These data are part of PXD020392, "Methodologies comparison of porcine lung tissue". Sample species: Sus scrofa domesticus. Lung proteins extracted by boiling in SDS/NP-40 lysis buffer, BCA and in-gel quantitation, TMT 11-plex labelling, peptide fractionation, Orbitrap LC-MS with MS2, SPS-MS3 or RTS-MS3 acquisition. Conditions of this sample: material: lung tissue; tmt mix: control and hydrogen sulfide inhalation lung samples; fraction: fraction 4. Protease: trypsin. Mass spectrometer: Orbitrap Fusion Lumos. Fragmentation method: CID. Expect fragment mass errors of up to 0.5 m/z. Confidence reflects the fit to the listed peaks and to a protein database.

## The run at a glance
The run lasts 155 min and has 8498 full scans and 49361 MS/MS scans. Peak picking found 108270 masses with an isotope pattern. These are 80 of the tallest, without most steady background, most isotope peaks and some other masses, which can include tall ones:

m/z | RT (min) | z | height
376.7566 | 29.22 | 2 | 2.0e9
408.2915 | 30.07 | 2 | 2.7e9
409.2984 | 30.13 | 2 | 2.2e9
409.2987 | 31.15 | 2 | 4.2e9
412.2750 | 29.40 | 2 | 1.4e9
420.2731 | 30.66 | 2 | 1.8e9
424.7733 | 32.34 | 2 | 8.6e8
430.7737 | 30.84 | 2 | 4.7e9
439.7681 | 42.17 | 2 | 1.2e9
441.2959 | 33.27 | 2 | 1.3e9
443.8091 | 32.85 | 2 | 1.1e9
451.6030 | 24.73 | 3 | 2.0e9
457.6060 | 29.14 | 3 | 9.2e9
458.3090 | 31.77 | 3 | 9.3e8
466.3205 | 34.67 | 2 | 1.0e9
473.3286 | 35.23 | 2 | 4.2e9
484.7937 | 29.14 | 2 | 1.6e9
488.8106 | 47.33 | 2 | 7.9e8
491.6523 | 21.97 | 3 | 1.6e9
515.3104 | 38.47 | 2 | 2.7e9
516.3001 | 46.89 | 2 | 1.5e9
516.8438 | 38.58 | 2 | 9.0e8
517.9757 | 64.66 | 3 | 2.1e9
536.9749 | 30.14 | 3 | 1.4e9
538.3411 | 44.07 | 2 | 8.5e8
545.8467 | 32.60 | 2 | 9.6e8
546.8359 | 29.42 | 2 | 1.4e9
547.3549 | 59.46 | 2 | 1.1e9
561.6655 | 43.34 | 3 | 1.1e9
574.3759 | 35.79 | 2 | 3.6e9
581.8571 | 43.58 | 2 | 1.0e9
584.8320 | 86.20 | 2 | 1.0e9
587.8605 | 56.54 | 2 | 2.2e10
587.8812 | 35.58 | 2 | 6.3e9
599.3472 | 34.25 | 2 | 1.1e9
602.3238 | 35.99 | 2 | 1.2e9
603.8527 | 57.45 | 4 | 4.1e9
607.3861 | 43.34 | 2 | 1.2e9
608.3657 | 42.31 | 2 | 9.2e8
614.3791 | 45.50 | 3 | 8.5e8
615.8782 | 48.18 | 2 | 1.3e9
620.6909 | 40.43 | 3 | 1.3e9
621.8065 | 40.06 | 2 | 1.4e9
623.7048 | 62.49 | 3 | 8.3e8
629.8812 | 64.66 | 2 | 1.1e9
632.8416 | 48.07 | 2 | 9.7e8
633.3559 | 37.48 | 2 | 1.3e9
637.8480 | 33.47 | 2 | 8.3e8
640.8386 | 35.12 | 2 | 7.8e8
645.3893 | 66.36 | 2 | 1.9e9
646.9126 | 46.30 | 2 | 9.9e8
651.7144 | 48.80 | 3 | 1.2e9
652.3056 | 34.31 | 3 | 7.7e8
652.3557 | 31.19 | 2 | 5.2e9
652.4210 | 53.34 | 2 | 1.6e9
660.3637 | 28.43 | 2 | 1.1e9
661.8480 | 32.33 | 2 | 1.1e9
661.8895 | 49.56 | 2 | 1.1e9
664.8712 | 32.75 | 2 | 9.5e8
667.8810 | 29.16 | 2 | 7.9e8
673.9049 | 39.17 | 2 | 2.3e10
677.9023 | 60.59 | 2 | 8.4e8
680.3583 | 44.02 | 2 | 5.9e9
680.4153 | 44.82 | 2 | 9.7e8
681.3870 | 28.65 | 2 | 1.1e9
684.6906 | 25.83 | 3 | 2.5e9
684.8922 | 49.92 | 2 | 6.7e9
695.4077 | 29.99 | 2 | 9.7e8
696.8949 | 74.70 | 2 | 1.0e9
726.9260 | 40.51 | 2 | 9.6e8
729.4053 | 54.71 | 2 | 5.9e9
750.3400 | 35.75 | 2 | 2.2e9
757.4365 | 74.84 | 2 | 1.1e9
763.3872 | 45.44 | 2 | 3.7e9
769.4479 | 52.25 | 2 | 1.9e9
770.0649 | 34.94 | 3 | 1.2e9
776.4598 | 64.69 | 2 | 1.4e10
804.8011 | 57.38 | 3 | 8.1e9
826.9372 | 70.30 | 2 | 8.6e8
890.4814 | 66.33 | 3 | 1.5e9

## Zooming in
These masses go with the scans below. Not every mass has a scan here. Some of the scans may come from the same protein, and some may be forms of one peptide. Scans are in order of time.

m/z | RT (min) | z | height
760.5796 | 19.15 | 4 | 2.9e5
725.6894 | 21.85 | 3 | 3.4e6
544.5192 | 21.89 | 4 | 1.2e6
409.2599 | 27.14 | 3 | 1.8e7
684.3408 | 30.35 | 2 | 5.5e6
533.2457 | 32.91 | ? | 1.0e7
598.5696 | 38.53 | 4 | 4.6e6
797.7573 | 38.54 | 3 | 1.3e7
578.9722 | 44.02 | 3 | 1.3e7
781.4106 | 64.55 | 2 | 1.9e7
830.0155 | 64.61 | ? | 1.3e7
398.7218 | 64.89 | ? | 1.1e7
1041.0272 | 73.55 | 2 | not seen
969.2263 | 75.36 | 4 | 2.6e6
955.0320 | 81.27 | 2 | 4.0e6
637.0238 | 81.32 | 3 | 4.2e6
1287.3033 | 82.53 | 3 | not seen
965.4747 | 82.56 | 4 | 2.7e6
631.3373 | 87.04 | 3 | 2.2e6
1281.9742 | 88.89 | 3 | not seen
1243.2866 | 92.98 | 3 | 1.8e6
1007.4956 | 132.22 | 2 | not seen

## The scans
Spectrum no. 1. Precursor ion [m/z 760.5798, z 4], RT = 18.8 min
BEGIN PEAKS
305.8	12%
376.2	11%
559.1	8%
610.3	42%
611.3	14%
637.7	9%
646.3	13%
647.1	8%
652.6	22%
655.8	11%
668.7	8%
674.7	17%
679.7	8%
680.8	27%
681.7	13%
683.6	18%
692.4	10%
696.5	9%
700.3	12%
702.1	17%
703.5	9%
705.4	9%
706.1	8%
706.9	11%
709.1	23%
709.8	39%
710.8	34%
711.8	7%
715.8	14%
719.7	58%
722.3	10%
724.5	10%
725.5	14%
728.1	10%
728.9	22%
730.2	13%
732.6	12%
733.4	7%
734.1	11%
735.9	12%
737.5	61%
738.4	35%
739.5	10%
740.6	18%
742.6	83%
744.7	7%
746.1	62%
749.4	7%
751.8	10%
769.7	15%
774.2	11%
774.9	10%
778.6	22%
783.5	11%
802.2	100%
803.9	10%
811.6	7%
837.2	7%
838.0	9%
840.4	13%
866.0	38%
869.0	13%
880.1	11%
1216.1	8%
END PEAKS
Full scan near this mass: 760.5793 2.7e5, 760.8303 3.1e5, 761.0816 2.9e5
Interpretation: TDNAGDQHGGGGGGGAGAAGGGGGENYDDPHK(tmt)
Posterior probability: 0.99
From: Heterogeneous nuclear ribonucleoprotein L (HNRNPL, A0A4X1T2K0)
Ion assignments:
m/z 305.8: y3++
m/z 376.2: y1
m/z 610.3: y3
m/z 611.3: y3 isotope
m/z 646.3: b16-H2O++
m/z 680.8: y10++
m/z 683.6: b17++
m/z 696.5: y22+++
m/z 702.1: b7
m/z 719.7: b18++
m/z 725.5: y4
m/z 783.5: b20++
m/z 802.2: y14++
m/z 811.6: b21++
m/z 837.2: y15++
m/z 840.4: y5 or b22++
m/z 866.0: y16++
m/z 869.0: b23++

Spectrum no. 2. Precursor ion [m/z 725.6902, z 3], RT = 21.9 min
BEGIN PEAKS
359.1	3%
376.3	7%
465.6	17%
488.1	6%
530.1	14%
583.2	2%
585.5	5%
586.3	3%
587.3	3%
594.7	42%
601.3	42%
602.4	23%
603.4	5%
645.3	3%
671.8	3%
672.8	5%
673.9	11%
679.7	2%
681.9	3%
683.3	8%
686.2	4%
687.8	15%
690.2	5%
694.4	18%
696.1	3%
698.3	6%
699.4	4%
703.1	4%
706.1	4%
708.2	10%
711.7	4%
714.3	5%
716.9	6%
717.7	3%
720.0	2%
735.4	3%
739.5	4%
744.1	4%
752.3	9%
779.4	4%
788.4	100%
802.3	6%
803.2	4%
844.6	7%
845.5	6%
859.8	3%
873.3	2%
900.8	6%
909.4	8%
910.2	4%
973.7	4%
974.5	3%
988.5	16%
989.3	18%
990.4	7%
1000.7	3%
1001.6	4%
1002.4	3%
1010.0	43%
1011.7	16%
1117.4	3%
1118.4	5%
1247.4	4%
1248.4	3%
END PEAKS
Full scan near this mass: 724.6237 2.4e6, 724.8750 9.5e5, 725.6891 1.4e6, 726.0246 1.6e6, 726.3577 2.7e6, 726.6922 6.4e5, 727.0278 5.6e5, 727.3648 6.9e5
Interpretation: (tmt)-EEGQEADEEGRDPQK(tmt)
Posterior probability: 0.99
From: Golgi membrane protein 1 (GOLM1, A0A8D1QI47)
Ion assignments:
m/z 376.3: y1
m/z 465.6: y6++
m/z 530.1: y7++
m/z 594.7: y8++
m/z 601.3: y3
m/z 687.8: y10++
m/z 752.3: y11++
m/z 802.3: b5
m/z 873.3: b6
m/z 909.4: y14++
m/z 988.5: b7
m/z 1117.4: b8

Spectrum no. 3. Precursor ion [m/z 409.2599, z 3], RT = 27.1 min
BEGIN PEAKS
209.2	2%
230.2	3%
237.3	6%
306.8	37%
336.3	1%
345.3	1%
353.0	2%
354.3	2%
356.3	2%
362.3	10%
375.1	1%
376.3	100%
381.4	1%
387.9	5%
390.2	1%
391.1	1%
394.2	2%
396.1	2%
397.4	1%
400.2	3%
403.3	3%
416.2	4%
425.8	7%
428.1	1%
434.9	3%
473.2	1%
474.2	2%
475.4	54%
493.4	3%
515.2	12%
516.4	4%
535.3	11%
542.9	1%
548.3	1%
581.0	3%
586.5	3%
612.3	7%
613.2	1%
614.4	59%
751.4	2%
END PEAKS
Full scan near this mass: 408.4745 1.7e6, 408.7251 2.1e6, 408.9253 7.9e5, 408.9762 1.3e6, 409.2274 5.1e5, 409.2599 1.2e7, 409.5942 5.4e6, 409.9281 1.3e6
Interpretation: (tmt)-GEVVHVK(tmt)
Posterior probability: 0.99
From: inorganic diphosphatase (A0A8D1ZSH8)
Ion assignments:
m/z 306.8: y3++
m/z 356.3: y4++
m/z 376.3: y1
m/z 416.2: b2
m/z 425.8: b6++
m/z 475.4: y2
m/z 515.2: b3
m/z 516.4: b3 isotope
m/z 612.3: y3
m/z 613.2: y3 isotope
m/z 614.4: b4

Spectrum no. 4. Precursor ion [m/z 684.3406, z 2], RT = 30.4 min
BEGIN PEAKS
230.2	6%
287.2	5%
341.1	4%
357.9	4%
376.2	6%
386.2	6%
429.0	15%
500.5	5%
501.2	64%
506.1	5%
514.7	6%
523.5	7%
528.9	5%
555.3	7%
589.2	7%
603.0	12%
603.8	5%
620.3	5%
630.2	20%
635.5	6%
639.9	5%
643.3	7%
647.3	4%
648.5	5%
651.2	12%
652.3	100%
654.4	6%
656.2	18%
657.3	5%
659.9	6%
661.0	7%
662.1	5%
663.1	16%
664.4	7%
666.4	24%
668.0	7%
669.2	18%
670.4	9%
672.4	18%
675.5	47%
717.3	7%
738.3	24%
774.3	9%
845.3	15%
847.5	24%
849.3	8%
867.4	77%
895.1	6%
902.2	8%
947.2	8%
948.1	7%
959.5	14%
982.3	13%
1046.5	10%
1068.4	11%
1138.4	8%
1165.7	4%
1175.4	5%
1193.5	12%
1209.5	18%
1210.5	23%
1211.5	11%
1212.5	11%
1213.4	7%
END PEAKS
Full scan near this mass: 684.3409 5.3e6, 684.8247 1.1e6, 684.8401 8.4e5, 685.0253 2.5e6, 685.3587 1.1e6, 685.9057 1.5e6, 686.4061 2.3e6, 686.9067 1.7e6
Interpretation: (tmt)-GVDESGANSFR
Posterior probability: 0.99
From: Heat shock 70 kDa protein 14 (A0A8D1LBJ7)
Ion assignments:
m/z 287.2: b1
m/z 386.2: b2
m/z 501.2: b3
m/z 630.2: b4
m/z 651.2: y6
m/z 675.5: precursor-H2O++
m/z 717.3: b5
m/z 738.3: y7
m/z 774.3: b6
m/z 845.3: b7
m/z 849.3: y8-H2O
m/z 867.4: y8
m/z 959.5: b8
m/z 982.3: y9
m/z 1046.5: b9
m/z 1175.4: b10-H2O
m/z 1193.5: b10

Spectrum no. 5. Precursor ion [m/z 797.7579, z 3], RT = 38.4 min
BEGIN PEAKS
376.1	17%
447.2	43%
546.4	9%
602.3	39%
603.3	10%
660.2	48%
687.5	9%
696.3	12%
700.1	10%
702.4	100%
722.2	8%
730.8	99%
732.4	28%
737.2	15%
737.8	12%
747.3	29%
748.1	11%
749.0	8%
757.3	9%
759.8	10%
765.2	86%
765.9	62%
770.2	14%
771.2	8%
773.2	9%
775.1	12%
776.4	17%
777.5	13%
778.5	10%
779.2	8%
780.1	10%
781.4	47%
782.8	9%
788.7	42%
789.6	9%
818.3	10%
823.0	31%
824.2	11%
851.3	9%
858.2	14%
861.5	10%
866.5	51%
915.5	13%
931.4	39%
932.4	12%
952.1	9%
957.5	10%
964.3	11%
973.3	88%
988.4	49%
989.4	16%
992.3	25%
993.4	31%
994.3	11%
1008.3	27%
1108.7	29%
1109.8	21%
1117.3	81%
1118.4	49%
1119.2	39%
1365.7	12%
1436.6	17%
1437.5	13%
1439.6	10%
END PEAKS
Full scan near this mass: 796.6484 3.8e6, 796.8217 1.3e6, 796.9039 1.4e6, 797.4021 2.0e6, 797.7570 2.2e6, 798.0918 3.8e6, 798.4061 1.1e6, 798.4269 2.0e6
Interpretation: (tmt)-EEGDNVDK(tmt)DLAGQDAK(tmt)
Posterior probability: 0.99
From: Annexin (A0A8D0QD53)
Ion assignments:
m/z 376.1: y1
m/z 447.2: y2
m/z 660.2: b4
m/z 702.4: y9++
m/z 730.8: b9++
m/z 747.3: y5
m/z 748.1: y5 isotope
m/z 759.8: y10++
m/z 818.3: y6
m/z 823.0: b11++
m/z 851.3: b12++
m/z 866.5: y12++
m/z 915.5: b13++
m/z 931.4: y7
m/z 932.4: y7 isotope
m/z 973.3: b14++
m/z 988.4: b7
m/z 989.4: b7 isotope

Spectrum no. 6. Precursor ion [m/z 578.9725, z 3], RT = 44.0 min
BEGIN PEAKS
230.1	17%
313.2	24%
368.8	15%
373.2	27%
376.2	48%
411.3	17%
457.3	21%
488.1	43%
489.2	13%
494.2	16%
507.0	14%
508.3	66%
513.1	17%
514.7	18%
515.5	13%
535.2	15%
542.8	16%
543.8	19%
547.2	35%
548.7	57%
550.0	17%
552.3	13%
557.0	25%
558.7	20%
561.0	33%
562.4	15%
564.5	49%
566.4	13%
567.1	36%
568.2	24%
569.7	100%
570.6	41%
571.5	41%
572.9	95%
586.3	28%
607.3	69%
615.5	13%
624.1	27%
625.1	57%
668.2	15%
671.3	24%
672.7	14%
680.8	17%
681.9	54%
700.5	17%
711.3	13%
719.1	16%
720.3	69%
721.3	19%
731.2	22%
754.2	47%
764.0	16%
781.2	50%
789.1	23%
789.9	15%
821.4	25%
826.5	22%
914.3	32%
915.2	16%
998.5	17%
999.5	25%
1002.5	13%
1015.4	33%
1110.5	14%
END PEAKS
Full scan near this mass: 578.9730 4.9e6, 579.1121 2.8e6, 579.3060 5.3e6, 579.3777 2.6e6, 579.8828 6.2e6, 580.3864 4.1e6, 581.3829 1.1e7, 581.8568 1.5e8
Interpretation: (tmt)-TYILTC(cam)EHDVVR
Posterior probability: 0.99
From: Neutral cholesterol ester hydrolase 1 (A0A8D1XYH7)
Ion assignments:
m/z 313.2: y5++
m/z 373.2: y3
m/z 488.1: y4
m/z 489.2: y4 isotope
m/z 494.2: b2
m/z 508.3: y8++
m/z 564.5: y9++
m/z 572.9: precursor-H2O+++
m/z 607.3: b3
m/z 624.1: b8++
m/z 625.1: y5
m/z 672.7: b9-H2O++
m/z 681.9: b9++
m/z 720.3: b4
m/z 721.3: b4 isotope
m/z 731.2: b10++
m/z 754.2: y6
m/z 781.2: b11++
m/z 821.4: b5
m/z 914.3: y7
m/z 915.2: y7 isotope
m/z 1015.4: y8
m/z 1110.5: b7

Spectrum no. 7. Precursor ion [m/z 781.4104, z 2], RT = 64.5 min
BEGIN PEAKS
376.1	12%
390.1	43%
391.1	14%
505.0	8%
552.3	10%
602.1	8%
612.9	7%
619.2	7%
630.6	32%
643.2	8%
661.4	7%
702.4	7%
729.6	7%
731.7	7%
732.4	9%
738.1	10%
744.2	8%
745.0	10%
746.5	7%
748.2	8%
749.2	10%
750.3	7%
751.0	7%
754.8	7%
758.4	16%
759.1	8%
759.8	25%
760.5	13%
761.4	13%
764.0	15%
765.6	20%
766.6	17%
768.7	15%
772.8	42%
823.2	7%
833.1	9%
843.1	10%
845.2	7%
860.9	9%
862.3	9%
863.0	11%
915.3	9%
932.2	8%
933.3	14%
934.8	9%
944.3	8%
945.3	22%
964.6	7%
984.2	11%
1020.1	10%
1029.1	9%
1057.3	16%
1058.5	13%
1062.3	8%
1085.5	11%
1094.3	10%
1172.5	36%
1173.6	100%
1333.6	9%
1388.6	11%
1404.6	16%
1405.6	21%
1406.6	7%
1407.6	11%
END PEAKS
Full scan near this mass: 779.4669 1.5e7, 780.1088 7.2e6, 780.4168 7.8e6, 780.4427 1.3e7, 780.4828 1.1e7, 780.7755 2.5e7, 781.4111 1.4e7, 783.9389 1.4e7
Interpretation: (tmt)-GTLEQWIDSQR
Posterior probability: 0.95
From: Interferon-induced, double-stranded RNA-activated protein kinase (EIF2AK2, A0A287BKF1)
Ion assignments:
m/z 390.1: y3
m/z 391.1: y3 isotope
m/z 758.4: b5
m/z 944.3: b6
m/z 1172.5: b8

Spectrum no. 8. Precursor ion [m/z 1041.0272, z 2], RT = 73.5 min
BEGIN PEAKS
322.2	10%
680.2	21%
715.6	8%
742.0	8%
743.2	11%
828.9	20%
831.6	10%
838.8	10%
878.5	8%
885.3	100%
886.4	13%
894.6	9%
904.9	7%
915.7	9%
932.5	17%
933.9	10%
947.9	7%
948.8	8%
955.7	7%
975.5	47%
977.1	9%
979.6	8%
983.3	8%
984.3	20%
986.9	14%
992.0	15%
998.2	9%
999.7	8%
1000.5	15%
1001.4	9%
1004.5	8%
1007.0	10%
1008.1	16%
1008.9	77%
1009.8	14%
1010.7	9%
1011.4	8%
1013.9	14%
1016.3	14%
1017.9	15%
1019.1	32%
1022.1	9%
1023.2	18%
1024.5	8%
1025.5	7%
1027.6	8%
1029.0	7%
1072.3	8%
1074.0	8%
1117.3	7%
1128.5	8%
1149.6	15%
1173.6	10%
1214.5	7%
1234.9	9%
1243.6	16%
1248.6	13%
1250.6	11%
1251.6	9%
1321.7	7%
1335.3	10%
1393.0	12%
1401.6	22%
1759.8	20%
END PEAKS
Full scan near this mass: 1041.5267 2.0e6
Interpretation: (tmt)-TTNTWVLQLDNEDFR
Posterior probability: 0.90
From: Fas apoptotic inhibitory molecule 1 (FAIM, A0A287AXS6)
Ion assignments:
m/z 322.2: y2
m/z 680.2: y5
m/z 932.5: b6
m/z 1149.6: y9
m/z 1173.6: b8
m/z 1248.6: y10
m/z 1401.6: b10
m/z 1759.8: b13

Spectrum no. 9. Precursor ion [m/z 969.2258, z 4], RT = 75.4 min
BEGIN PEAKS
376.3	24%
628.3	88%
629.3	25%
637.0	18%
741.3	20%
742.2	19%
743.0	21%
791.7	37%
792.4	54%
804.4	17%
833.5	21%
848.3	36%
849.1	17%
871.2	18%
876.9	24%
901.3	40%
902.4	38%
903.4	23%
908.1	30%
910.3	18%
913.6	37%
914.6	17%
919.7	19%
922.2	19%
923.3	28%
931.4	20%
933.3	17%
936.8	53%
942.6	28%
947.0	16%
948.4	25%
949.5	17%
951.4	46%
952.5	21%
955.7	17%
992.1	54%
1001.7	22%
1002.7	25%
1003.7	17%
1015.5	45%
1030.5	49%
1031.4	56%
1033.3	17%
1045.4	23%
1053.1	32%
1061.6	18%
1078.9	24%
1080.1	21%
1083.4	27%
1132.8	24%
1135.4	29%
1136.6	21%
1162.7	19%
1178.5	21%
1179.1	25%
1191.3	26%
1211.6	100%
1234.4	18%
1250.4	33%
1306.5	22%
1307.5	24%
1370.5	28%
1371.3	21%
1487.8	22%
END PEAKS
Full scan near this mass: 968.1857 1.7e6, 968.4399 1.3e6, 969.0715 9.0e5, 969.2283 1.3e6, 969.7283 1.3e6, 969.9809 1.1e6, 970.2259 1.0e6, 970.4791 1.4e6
Interpretation: (tmt)-DHLPPPEEEPLVLM(ox)C(cam)GPPPM(ox)IQYAC(cam)LPNLER
Posterior probability: 0.99
From: NADH-cytochrome b5 reductase 3 (CYB5R3, P83686)
Ion assignments:
m/z 628.3: y5
m/z 629.3: y5 isotope
m/z 741.3: y6
m/z 791.7: b12++
m/z 848.3: b13++
m/z 901.3: y7
m/z 908.1: y15++
m/z 936.8: y16++
m/z 1015.5: b7
m/z 1030.5: b16++
m/z 1078.9: b17++
m/z 1135.4: y9
m/z 1306.5: b21++
m/z 1370.5: b10

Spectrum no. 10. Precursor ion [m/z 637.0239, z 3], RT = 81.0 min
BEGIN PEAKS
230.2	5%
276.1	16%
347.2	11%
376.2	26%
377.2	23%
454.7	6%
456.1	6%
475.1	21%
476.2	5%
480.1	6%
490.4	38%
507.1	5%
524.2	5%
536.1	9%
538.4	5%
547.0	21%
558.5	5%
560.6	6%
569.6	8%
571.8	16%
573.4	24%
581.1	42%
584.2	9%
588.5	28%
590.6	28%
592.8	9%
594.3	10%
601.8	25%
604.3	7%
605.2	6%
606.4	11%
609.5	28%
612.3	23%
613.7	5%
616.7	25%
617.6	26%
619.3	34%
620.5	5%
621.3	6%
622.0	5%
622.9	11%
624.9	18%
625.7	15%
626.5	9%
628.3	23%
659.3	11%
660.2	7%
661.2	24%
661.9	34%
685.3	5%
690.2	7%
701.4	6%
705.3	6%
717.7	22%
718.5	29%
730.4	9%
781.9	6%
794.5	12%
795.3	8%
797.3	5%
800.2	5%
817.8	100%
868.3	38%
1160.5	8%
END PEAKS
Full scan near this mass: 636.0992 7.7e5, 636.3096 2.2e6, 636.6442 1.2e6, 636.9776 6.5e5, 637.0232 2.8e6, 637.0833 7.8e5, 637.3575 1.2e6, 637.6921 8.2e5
Interpretation: (tmt)-TYDSVLALSAALQATR
Posterior probability: 0.99
From: Claudin (CLDN7, A0A8D1VE38)
Ion assignments:
m/z 276.1: y2
m/z 347.2: y3
m/z 490.4: b7++
m/z 547.0: b8++
m/z 588.5: y5
m/z 590.6: b9++
m/z 609.5: b3
m/z 659.3: y6
m/z 730.4: y7
m/z 817.8: b14++ or y8
m/z 868.3: b15++

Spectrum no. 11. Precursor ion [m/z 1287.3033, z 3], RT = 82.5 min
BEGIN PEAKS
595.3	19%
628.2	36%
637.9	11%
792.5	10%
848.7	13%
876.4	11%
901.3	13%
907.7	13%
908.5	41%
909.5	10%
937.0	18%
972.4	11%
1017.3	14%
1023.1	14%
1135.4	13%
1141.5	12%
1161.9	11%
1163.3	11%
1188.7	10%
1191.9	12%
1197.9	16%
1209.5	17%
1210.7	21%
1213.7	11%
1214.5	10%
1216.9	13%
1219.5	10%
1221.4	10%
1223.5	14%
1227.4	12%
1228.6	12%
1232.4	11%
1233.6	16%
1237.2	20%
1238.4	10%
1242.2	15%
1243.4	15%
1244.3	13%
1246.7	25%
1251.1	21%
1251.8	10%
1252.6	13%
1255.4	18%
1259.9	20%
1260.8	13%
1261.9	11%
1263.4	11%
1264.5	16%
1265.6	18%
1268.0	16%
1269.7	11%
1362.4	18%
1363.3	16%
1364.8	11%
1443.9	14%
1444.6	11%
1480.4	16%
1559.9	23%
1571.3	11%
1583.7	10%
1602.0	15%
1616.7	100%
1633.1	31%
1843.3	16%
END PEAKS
Interpretation: (tmt)-DHLPPPEEEPLVLMC(cam)GPPPM(ox)IQYAC(cam)LPNLER with an M+2 precursor
Posterior probability: 0.45
Alternatives: (tmt)-DHLPPPEEEPLVLM(ox)C(cam)GPPPMIQYAC(cam)LPNLER with an M+2 precursor (0.15); (tmt)-DHLPPPEEEPLVLMC(cam)GP(ox)PPMIQYAC(cam)LPNLER with an M+2 precursor (0.10); (tmt)-DHLPPPEEEPLVLMC(cam)GPP(ox)PMIQYAC(cam)LPNLER with an M+2 precursor (0.10)
Same sequence; the site is what is uncertain.
From: NADH-cytochrome b5 reductase 3 (CYB5R3, P83686), if the peptide is right
Ion assignments for the first candidate:
m/z 595.3: b3
m/z 628.2: y5
m/z 848.7: b13++
m/z 901.3: y7
m/z 937.0: y16++
m/z 972.4: y8
m/z 1135.4: y9
m/z 1362.4: b22++
m/z 1443.9: b23++
m/z 1583.7: y27++

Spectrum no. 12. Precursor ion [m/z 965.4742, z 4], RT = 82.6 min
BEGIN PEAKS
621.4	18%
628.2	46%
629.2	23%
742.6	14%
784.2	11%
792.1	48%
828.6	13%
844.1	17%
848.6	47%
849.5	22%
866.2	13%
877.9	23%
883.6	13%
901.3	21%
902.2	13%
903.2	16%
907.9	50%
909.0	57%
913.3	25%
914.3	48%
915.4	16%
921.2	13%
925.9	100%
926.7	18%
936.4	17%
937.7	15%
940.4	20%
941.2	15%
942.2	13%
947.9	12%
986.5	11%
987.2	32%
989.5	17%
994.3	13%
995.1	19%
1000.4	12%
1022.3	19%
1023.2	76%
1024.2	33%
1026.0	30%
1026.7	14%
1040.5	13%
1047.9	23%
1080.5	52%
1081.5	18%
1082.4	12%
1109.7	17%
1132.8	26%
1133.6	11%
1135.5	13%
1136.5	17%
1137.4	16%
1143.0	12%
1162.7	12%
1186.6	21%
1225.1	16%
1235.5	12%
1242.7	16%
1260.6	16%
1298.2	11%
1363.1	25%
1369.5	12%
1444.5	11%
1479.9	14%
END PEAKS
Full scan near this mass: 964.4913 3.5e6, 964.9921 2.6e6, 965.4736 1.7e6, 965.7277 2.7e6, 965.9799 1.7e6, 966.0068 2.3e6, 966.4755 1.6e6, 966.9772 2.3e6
Interpretation: (tmt)-DHLPPPEEEPLVLMC(cam)GPPPM(ox)IQ(deam)YAC(cam)LPNLER
Posterior probability: 0.30
Alternatives: (tmt)-DHLPPPEEEPLVLMC(cam)GPPPM(ox)IQYAC(cam)LPN(deam)LER (0.05); (tmt)-DHLPPPEEEPLVLMC(cam)GP(ox)PPMIQ(deam)YAC(cam)LPNLER (0.05); (tmt)-DHLPPPEEEPLVLMC(cam)GPP(ox)PMIQ(deam)YAC(cam)LPNLER (0.05)
Same sequence; the site is what is uncertain.
From: NADH-cytochrome b5 reductase 3 (CYB5R3, P83686), if the peptide is right
Ion assignments for the first candidate:
m/z 628.2: y5
m/z 629.2: y5 isotope
m/z 742.6: b11++
m/z 792.1: b12++
m/z 848.6: b13++
m/z 914.3: b14++
m/z 994.3: b15++
m/z 1135.5: y9
m/z 1298.2: b21++
m/z 1444.5: b23++
m/z 1479.9: b24++

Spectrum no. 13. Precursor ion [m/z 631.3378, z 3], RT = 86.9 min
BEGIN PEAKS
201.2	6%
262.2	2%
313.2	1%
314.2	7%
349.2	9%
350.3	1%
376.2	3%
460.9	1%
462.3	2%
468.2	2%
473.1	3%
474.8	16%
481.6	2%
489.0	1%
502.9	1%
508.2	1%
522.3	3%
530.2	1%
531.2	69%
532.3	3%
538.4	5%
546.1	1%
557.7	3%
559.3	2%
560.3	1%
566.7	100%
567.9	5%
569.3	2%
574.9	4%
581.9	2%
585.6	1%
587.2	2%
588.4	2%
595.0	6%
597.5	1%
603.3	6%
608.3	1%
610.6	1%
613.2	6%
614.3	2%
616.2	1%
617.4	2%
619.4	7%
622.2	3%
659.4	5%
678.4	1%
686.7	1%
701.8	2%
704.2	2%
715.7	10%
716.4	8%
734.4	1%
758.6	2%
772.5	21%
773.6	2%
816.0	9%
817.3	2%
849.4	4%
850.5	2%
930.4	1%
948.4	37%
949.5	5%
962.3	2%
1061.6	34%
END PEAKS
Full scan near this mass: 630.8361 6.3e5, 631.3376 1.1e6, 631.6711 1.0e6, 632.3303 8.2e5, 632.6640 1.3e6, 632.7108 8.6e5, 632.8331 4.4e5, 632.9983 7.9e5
Interpretation: (tmt)-GMGTDEAAIIEILSSR
Posterior probability: 0.90
From: Annexin (A0A8D0QD53)
Ion assignments:
m/z 349.2: y3
m/z 350.3: y3 isotope
m/z 474.8: b3
m/z 481.6: b8++
m/z 574.9: y5
m/z 704.2: y6
m/z 715.7: b12++
m/z 772.5: b13++
m/z 816.0: b14++
m/z 817.3: y7

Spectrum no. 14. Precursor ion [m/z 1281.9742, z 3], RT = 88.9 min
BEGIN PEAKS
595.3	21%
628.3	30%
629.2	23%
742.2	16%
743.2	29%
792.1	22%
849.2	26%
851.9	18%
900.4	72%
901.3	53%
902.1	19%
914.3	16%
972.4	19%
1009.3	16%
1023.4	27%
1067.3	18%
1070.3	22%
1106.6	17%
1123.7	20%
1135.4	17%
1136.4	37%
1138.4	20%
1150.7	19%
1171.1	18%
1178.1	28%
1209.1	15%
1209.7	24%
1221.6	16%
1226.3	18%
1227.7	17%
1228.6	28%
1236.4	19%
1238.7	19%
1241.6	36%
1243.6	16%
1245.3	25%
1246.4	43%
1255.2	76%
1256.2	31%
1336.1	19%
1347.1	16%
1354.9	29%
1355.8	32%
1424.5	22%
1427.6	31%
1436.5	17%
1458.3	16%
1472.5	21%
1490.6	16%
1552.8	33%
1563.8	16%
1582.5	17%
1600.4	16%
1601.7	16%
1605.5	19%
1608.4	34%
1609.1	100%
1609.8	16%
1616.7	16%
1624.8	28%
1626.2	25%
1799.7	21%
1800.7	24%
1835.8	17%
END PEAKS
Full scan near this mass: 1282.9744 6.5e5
Interpretation: (tmt)-DHLPPPEEEPLVLMC(cam)GPPPMIQ(deam)YAC(cam)LPNLER with an M+1 precursor
Posterior probability: 0.45
Alternatives: (tmt)-DHLPPPEEEPLVLMC(cam)GPPPMIQYAC(cam)LPNLER with an M+2 precursor (0.30)
The 1 Da shift has two readings: isotope or deamidation.
From: NADH-cytochrome b5 reductase 3 (CYB5R3, P83686), if the peptide is right
Ion assignments for the first candidate:
m/z 595.3: b3
m/z 628.3: y5
m/z 792.1: b12++
m/z 851.9: y14++
m/z 900.4: y15++
m/z 914.3: b14++
m/z 972.4: y8
m/z 1009.3: y17++
m/z 1135.4: y9
m/z 1354.9: b22++
m/z 1427.6: b23-H2O++ or b23-NH3++
m/z 1436.5: b23++
m/z 1605.5: y13
m/z 1608.4: b26++
m/z 1624.8: y28++
m/z 1799.7: y15
m/z 1800.7: y15 isotope

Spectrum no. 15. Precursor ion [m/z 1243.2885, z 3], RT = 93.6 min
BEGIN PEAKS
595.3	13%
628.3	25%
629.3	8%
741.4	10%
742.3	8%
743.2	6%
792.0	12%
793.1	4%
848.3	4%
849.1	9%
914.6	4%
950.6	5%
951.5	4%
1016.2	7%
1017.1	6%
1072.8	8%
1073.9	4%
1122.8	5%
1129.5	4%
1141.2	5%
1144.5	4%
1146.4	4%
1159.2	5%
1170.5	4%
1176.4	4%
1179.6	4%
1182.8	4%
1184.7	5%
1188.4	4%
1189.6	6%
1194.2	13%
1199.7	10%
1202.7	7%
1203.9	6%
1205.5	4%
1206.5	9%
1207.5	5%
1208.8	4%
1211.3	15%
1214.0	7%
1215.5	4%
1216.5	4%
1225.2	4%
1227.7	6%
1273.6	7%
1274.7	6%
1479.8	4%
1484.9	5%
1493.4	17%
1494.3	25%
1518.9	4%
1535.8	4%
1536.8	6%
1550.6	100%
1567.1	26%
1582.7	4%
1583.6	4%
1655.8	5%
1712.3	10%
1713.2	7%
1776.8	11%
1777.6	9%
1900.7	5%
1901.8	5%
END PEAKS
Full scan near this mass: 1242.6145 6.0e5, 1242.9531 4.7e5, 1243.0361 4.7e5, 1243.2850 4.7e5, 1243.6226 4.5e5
Relative to scan 9, this peptide measures about 146.03 Da lighter. Shared peaks include that scan's b12++, y5 and y6.
Interpretation: (tmt)-DHLPPPEEEPLVLMCGPPPMIQYACLPNLER
Posterior probability: 0.99
From: NADH-cytochrome b5 reductase 3 (CYB5R3, P83686)
Ion assignments:
m/z 595.3: b3
m/z 628.3: y5
m/z 629.3: y5 isotope
m/z 741.4: y6
m/z 792.0: b12++
m/z 1144.5: b8
m/z 1170.5: y21-H2O++
m/z 1179.6: y21++
m/z 1189.6: y10-NH3
m/z 1206.5: y10
m/z 1207.5: y10 isotope
m/z 1273.6: b9
m/z 1274.7: b9 isotope
m/z 1494.3: b25++
m/z 1518.9: y27++
m/z 1550.6: b26++
m/z 1567.1: y28++
m/z 1582.7: b12
m/z 1583.6: b12 isotope

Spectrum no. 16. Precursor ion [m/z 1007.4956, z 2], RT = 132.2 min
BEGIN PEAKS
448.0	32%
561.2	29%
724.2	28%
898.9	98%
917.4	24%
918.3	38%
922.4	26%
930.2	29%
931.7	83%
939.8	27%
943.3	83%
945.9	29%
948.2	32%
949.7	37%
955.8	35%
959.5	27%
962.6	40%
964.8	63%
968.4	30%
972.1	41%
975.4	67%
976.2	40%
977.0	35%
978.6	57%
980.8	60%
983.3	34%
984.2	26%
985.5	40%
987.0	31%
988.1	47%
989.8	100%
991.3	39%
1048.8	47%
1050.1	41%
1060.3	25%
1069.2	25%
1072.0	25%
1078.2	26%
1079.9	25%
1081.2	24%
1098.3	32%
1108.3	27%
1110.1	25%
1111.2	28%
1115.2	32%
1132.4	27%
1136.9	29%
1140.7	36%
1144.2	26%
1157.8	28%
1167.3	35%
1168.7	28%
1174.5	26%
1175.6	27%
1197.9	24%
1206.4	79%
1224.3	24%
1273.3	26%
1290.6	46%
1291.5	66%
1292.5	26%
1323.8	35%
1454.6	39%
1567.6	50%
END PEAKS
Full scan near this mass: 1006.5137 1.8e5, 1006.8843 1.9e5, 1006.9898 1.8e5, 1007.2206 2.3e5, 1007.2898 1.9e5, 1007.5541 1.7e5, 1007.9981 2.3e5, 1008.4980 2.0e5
Interpretation: no peptide assigned

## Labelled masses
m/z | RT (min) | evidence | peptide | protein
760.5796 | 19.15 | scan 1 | TDNAGDQHGGGGGGGAGAAGGGGGENYDDPHK(tmt) | HNRNPL
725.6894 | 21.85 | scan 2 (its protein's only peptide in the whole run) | (tmt)-EEGQEADEEGRDPQK(tmt) | GOLM1 (rests on one peptide)
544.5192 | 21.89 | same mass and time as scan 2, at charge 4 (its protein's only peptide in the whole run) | (tmt)-EEGQEADEEGRDPQK(tmt) | GOLM1 (rests on one peptide)
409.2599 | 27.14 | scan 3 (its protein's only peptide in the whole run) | (tmt)-GEVVHVK(tmt) | inorganic diphosphatase (A0A8D1ZSH8) (rests on one peptide)
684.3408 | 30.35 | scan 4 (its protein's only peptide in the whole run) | (tmt)-GVDESGANSFR | Heat shock 70 kDa protein 14 (A0A8D1LBJ7) (rests on one peptide)
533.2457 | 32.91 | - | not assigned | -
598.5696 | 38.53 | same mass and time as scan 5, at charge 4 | (tmt)-EEGDNVDK(tmt)DLAGQDAK(tmt) | Annexin (A0A8D0QD53)
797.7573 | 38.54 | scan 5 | (tmt)-EEGDNVDK(tmt)DLAGQDAK(tmt) | Annexin (A0A8D0QD53)
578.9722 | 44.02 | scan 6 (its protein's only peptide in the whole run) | (tmt)-TYILTC(cam)EHDVVR | Neutral cholesterol ester hydrolase 1 (A0A8D1XYH7) (rests on one peptide)
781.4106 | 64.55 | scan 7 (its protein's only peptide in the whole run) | (tmt)-GTLEQWIDSQR | EIF2AK2 (rests on one peptide)
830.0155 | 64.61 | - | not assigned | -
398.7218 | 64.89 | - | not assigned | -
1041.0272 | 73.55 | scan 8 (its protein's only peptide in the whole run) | (tmt)-TTNTWVLQLDNEDFR | FAIM (rests on one peptide)
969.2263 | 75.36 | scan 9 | (tmt)-DHLPPPEEEPLVLM(ox)C(cam)GPPPM(ox)IQYAC(cam)LPNLER | CYB5R3
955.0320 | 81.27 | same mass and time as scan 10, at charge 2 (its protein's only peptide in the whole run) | (tmt)-TYDSVLALSAALQATR | CLDN7 (rests on one peptide)
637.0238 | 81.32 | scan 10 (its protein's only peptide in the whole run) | (tmt)-TYDSVLALSAALQATR | CLDN7 (rests on one peptide)
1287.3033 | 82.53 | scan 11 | (tmt)-DHLPPPEEEPLVLMC(cam)GPPPM(ox)IQYAC(cam)LPNLER with an M+2 precursor (only a guess) | CYB5R3, if the peptide is right
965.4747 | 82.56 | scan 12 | (tmt)-DHLPPPEEEPLVLMC(cam)GPPPM(ox)IQ(deam)YAC(cam)LPNLER (only a guess) | CYB5R3, if the peptide is right
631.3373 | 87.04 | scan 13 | (tmt)-GMGTDEAAIIEILSSR | Annexin (A0A8D0QD53)
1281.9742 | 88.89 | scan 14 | (tmt)-DHLPPPEEEPLVLMC(cam)GPPPMIQ(deam)YAC(cam)LPNLER with an M+1 precursor (only a guess) | CYB5R3, if the peptide is right
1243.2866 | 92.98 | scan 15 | (tmt)-DHLPPPEEEPLVLMCGPPPMIQYACLPNLER | CYB5R3
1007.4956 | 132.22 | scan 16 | not assigned | -

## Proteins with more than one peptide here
- Scans 5 and 13: 2 peptides of Annexin (A0A8D0QD53). These scans cover residues 83-98 and 215-230 of its 370 residues.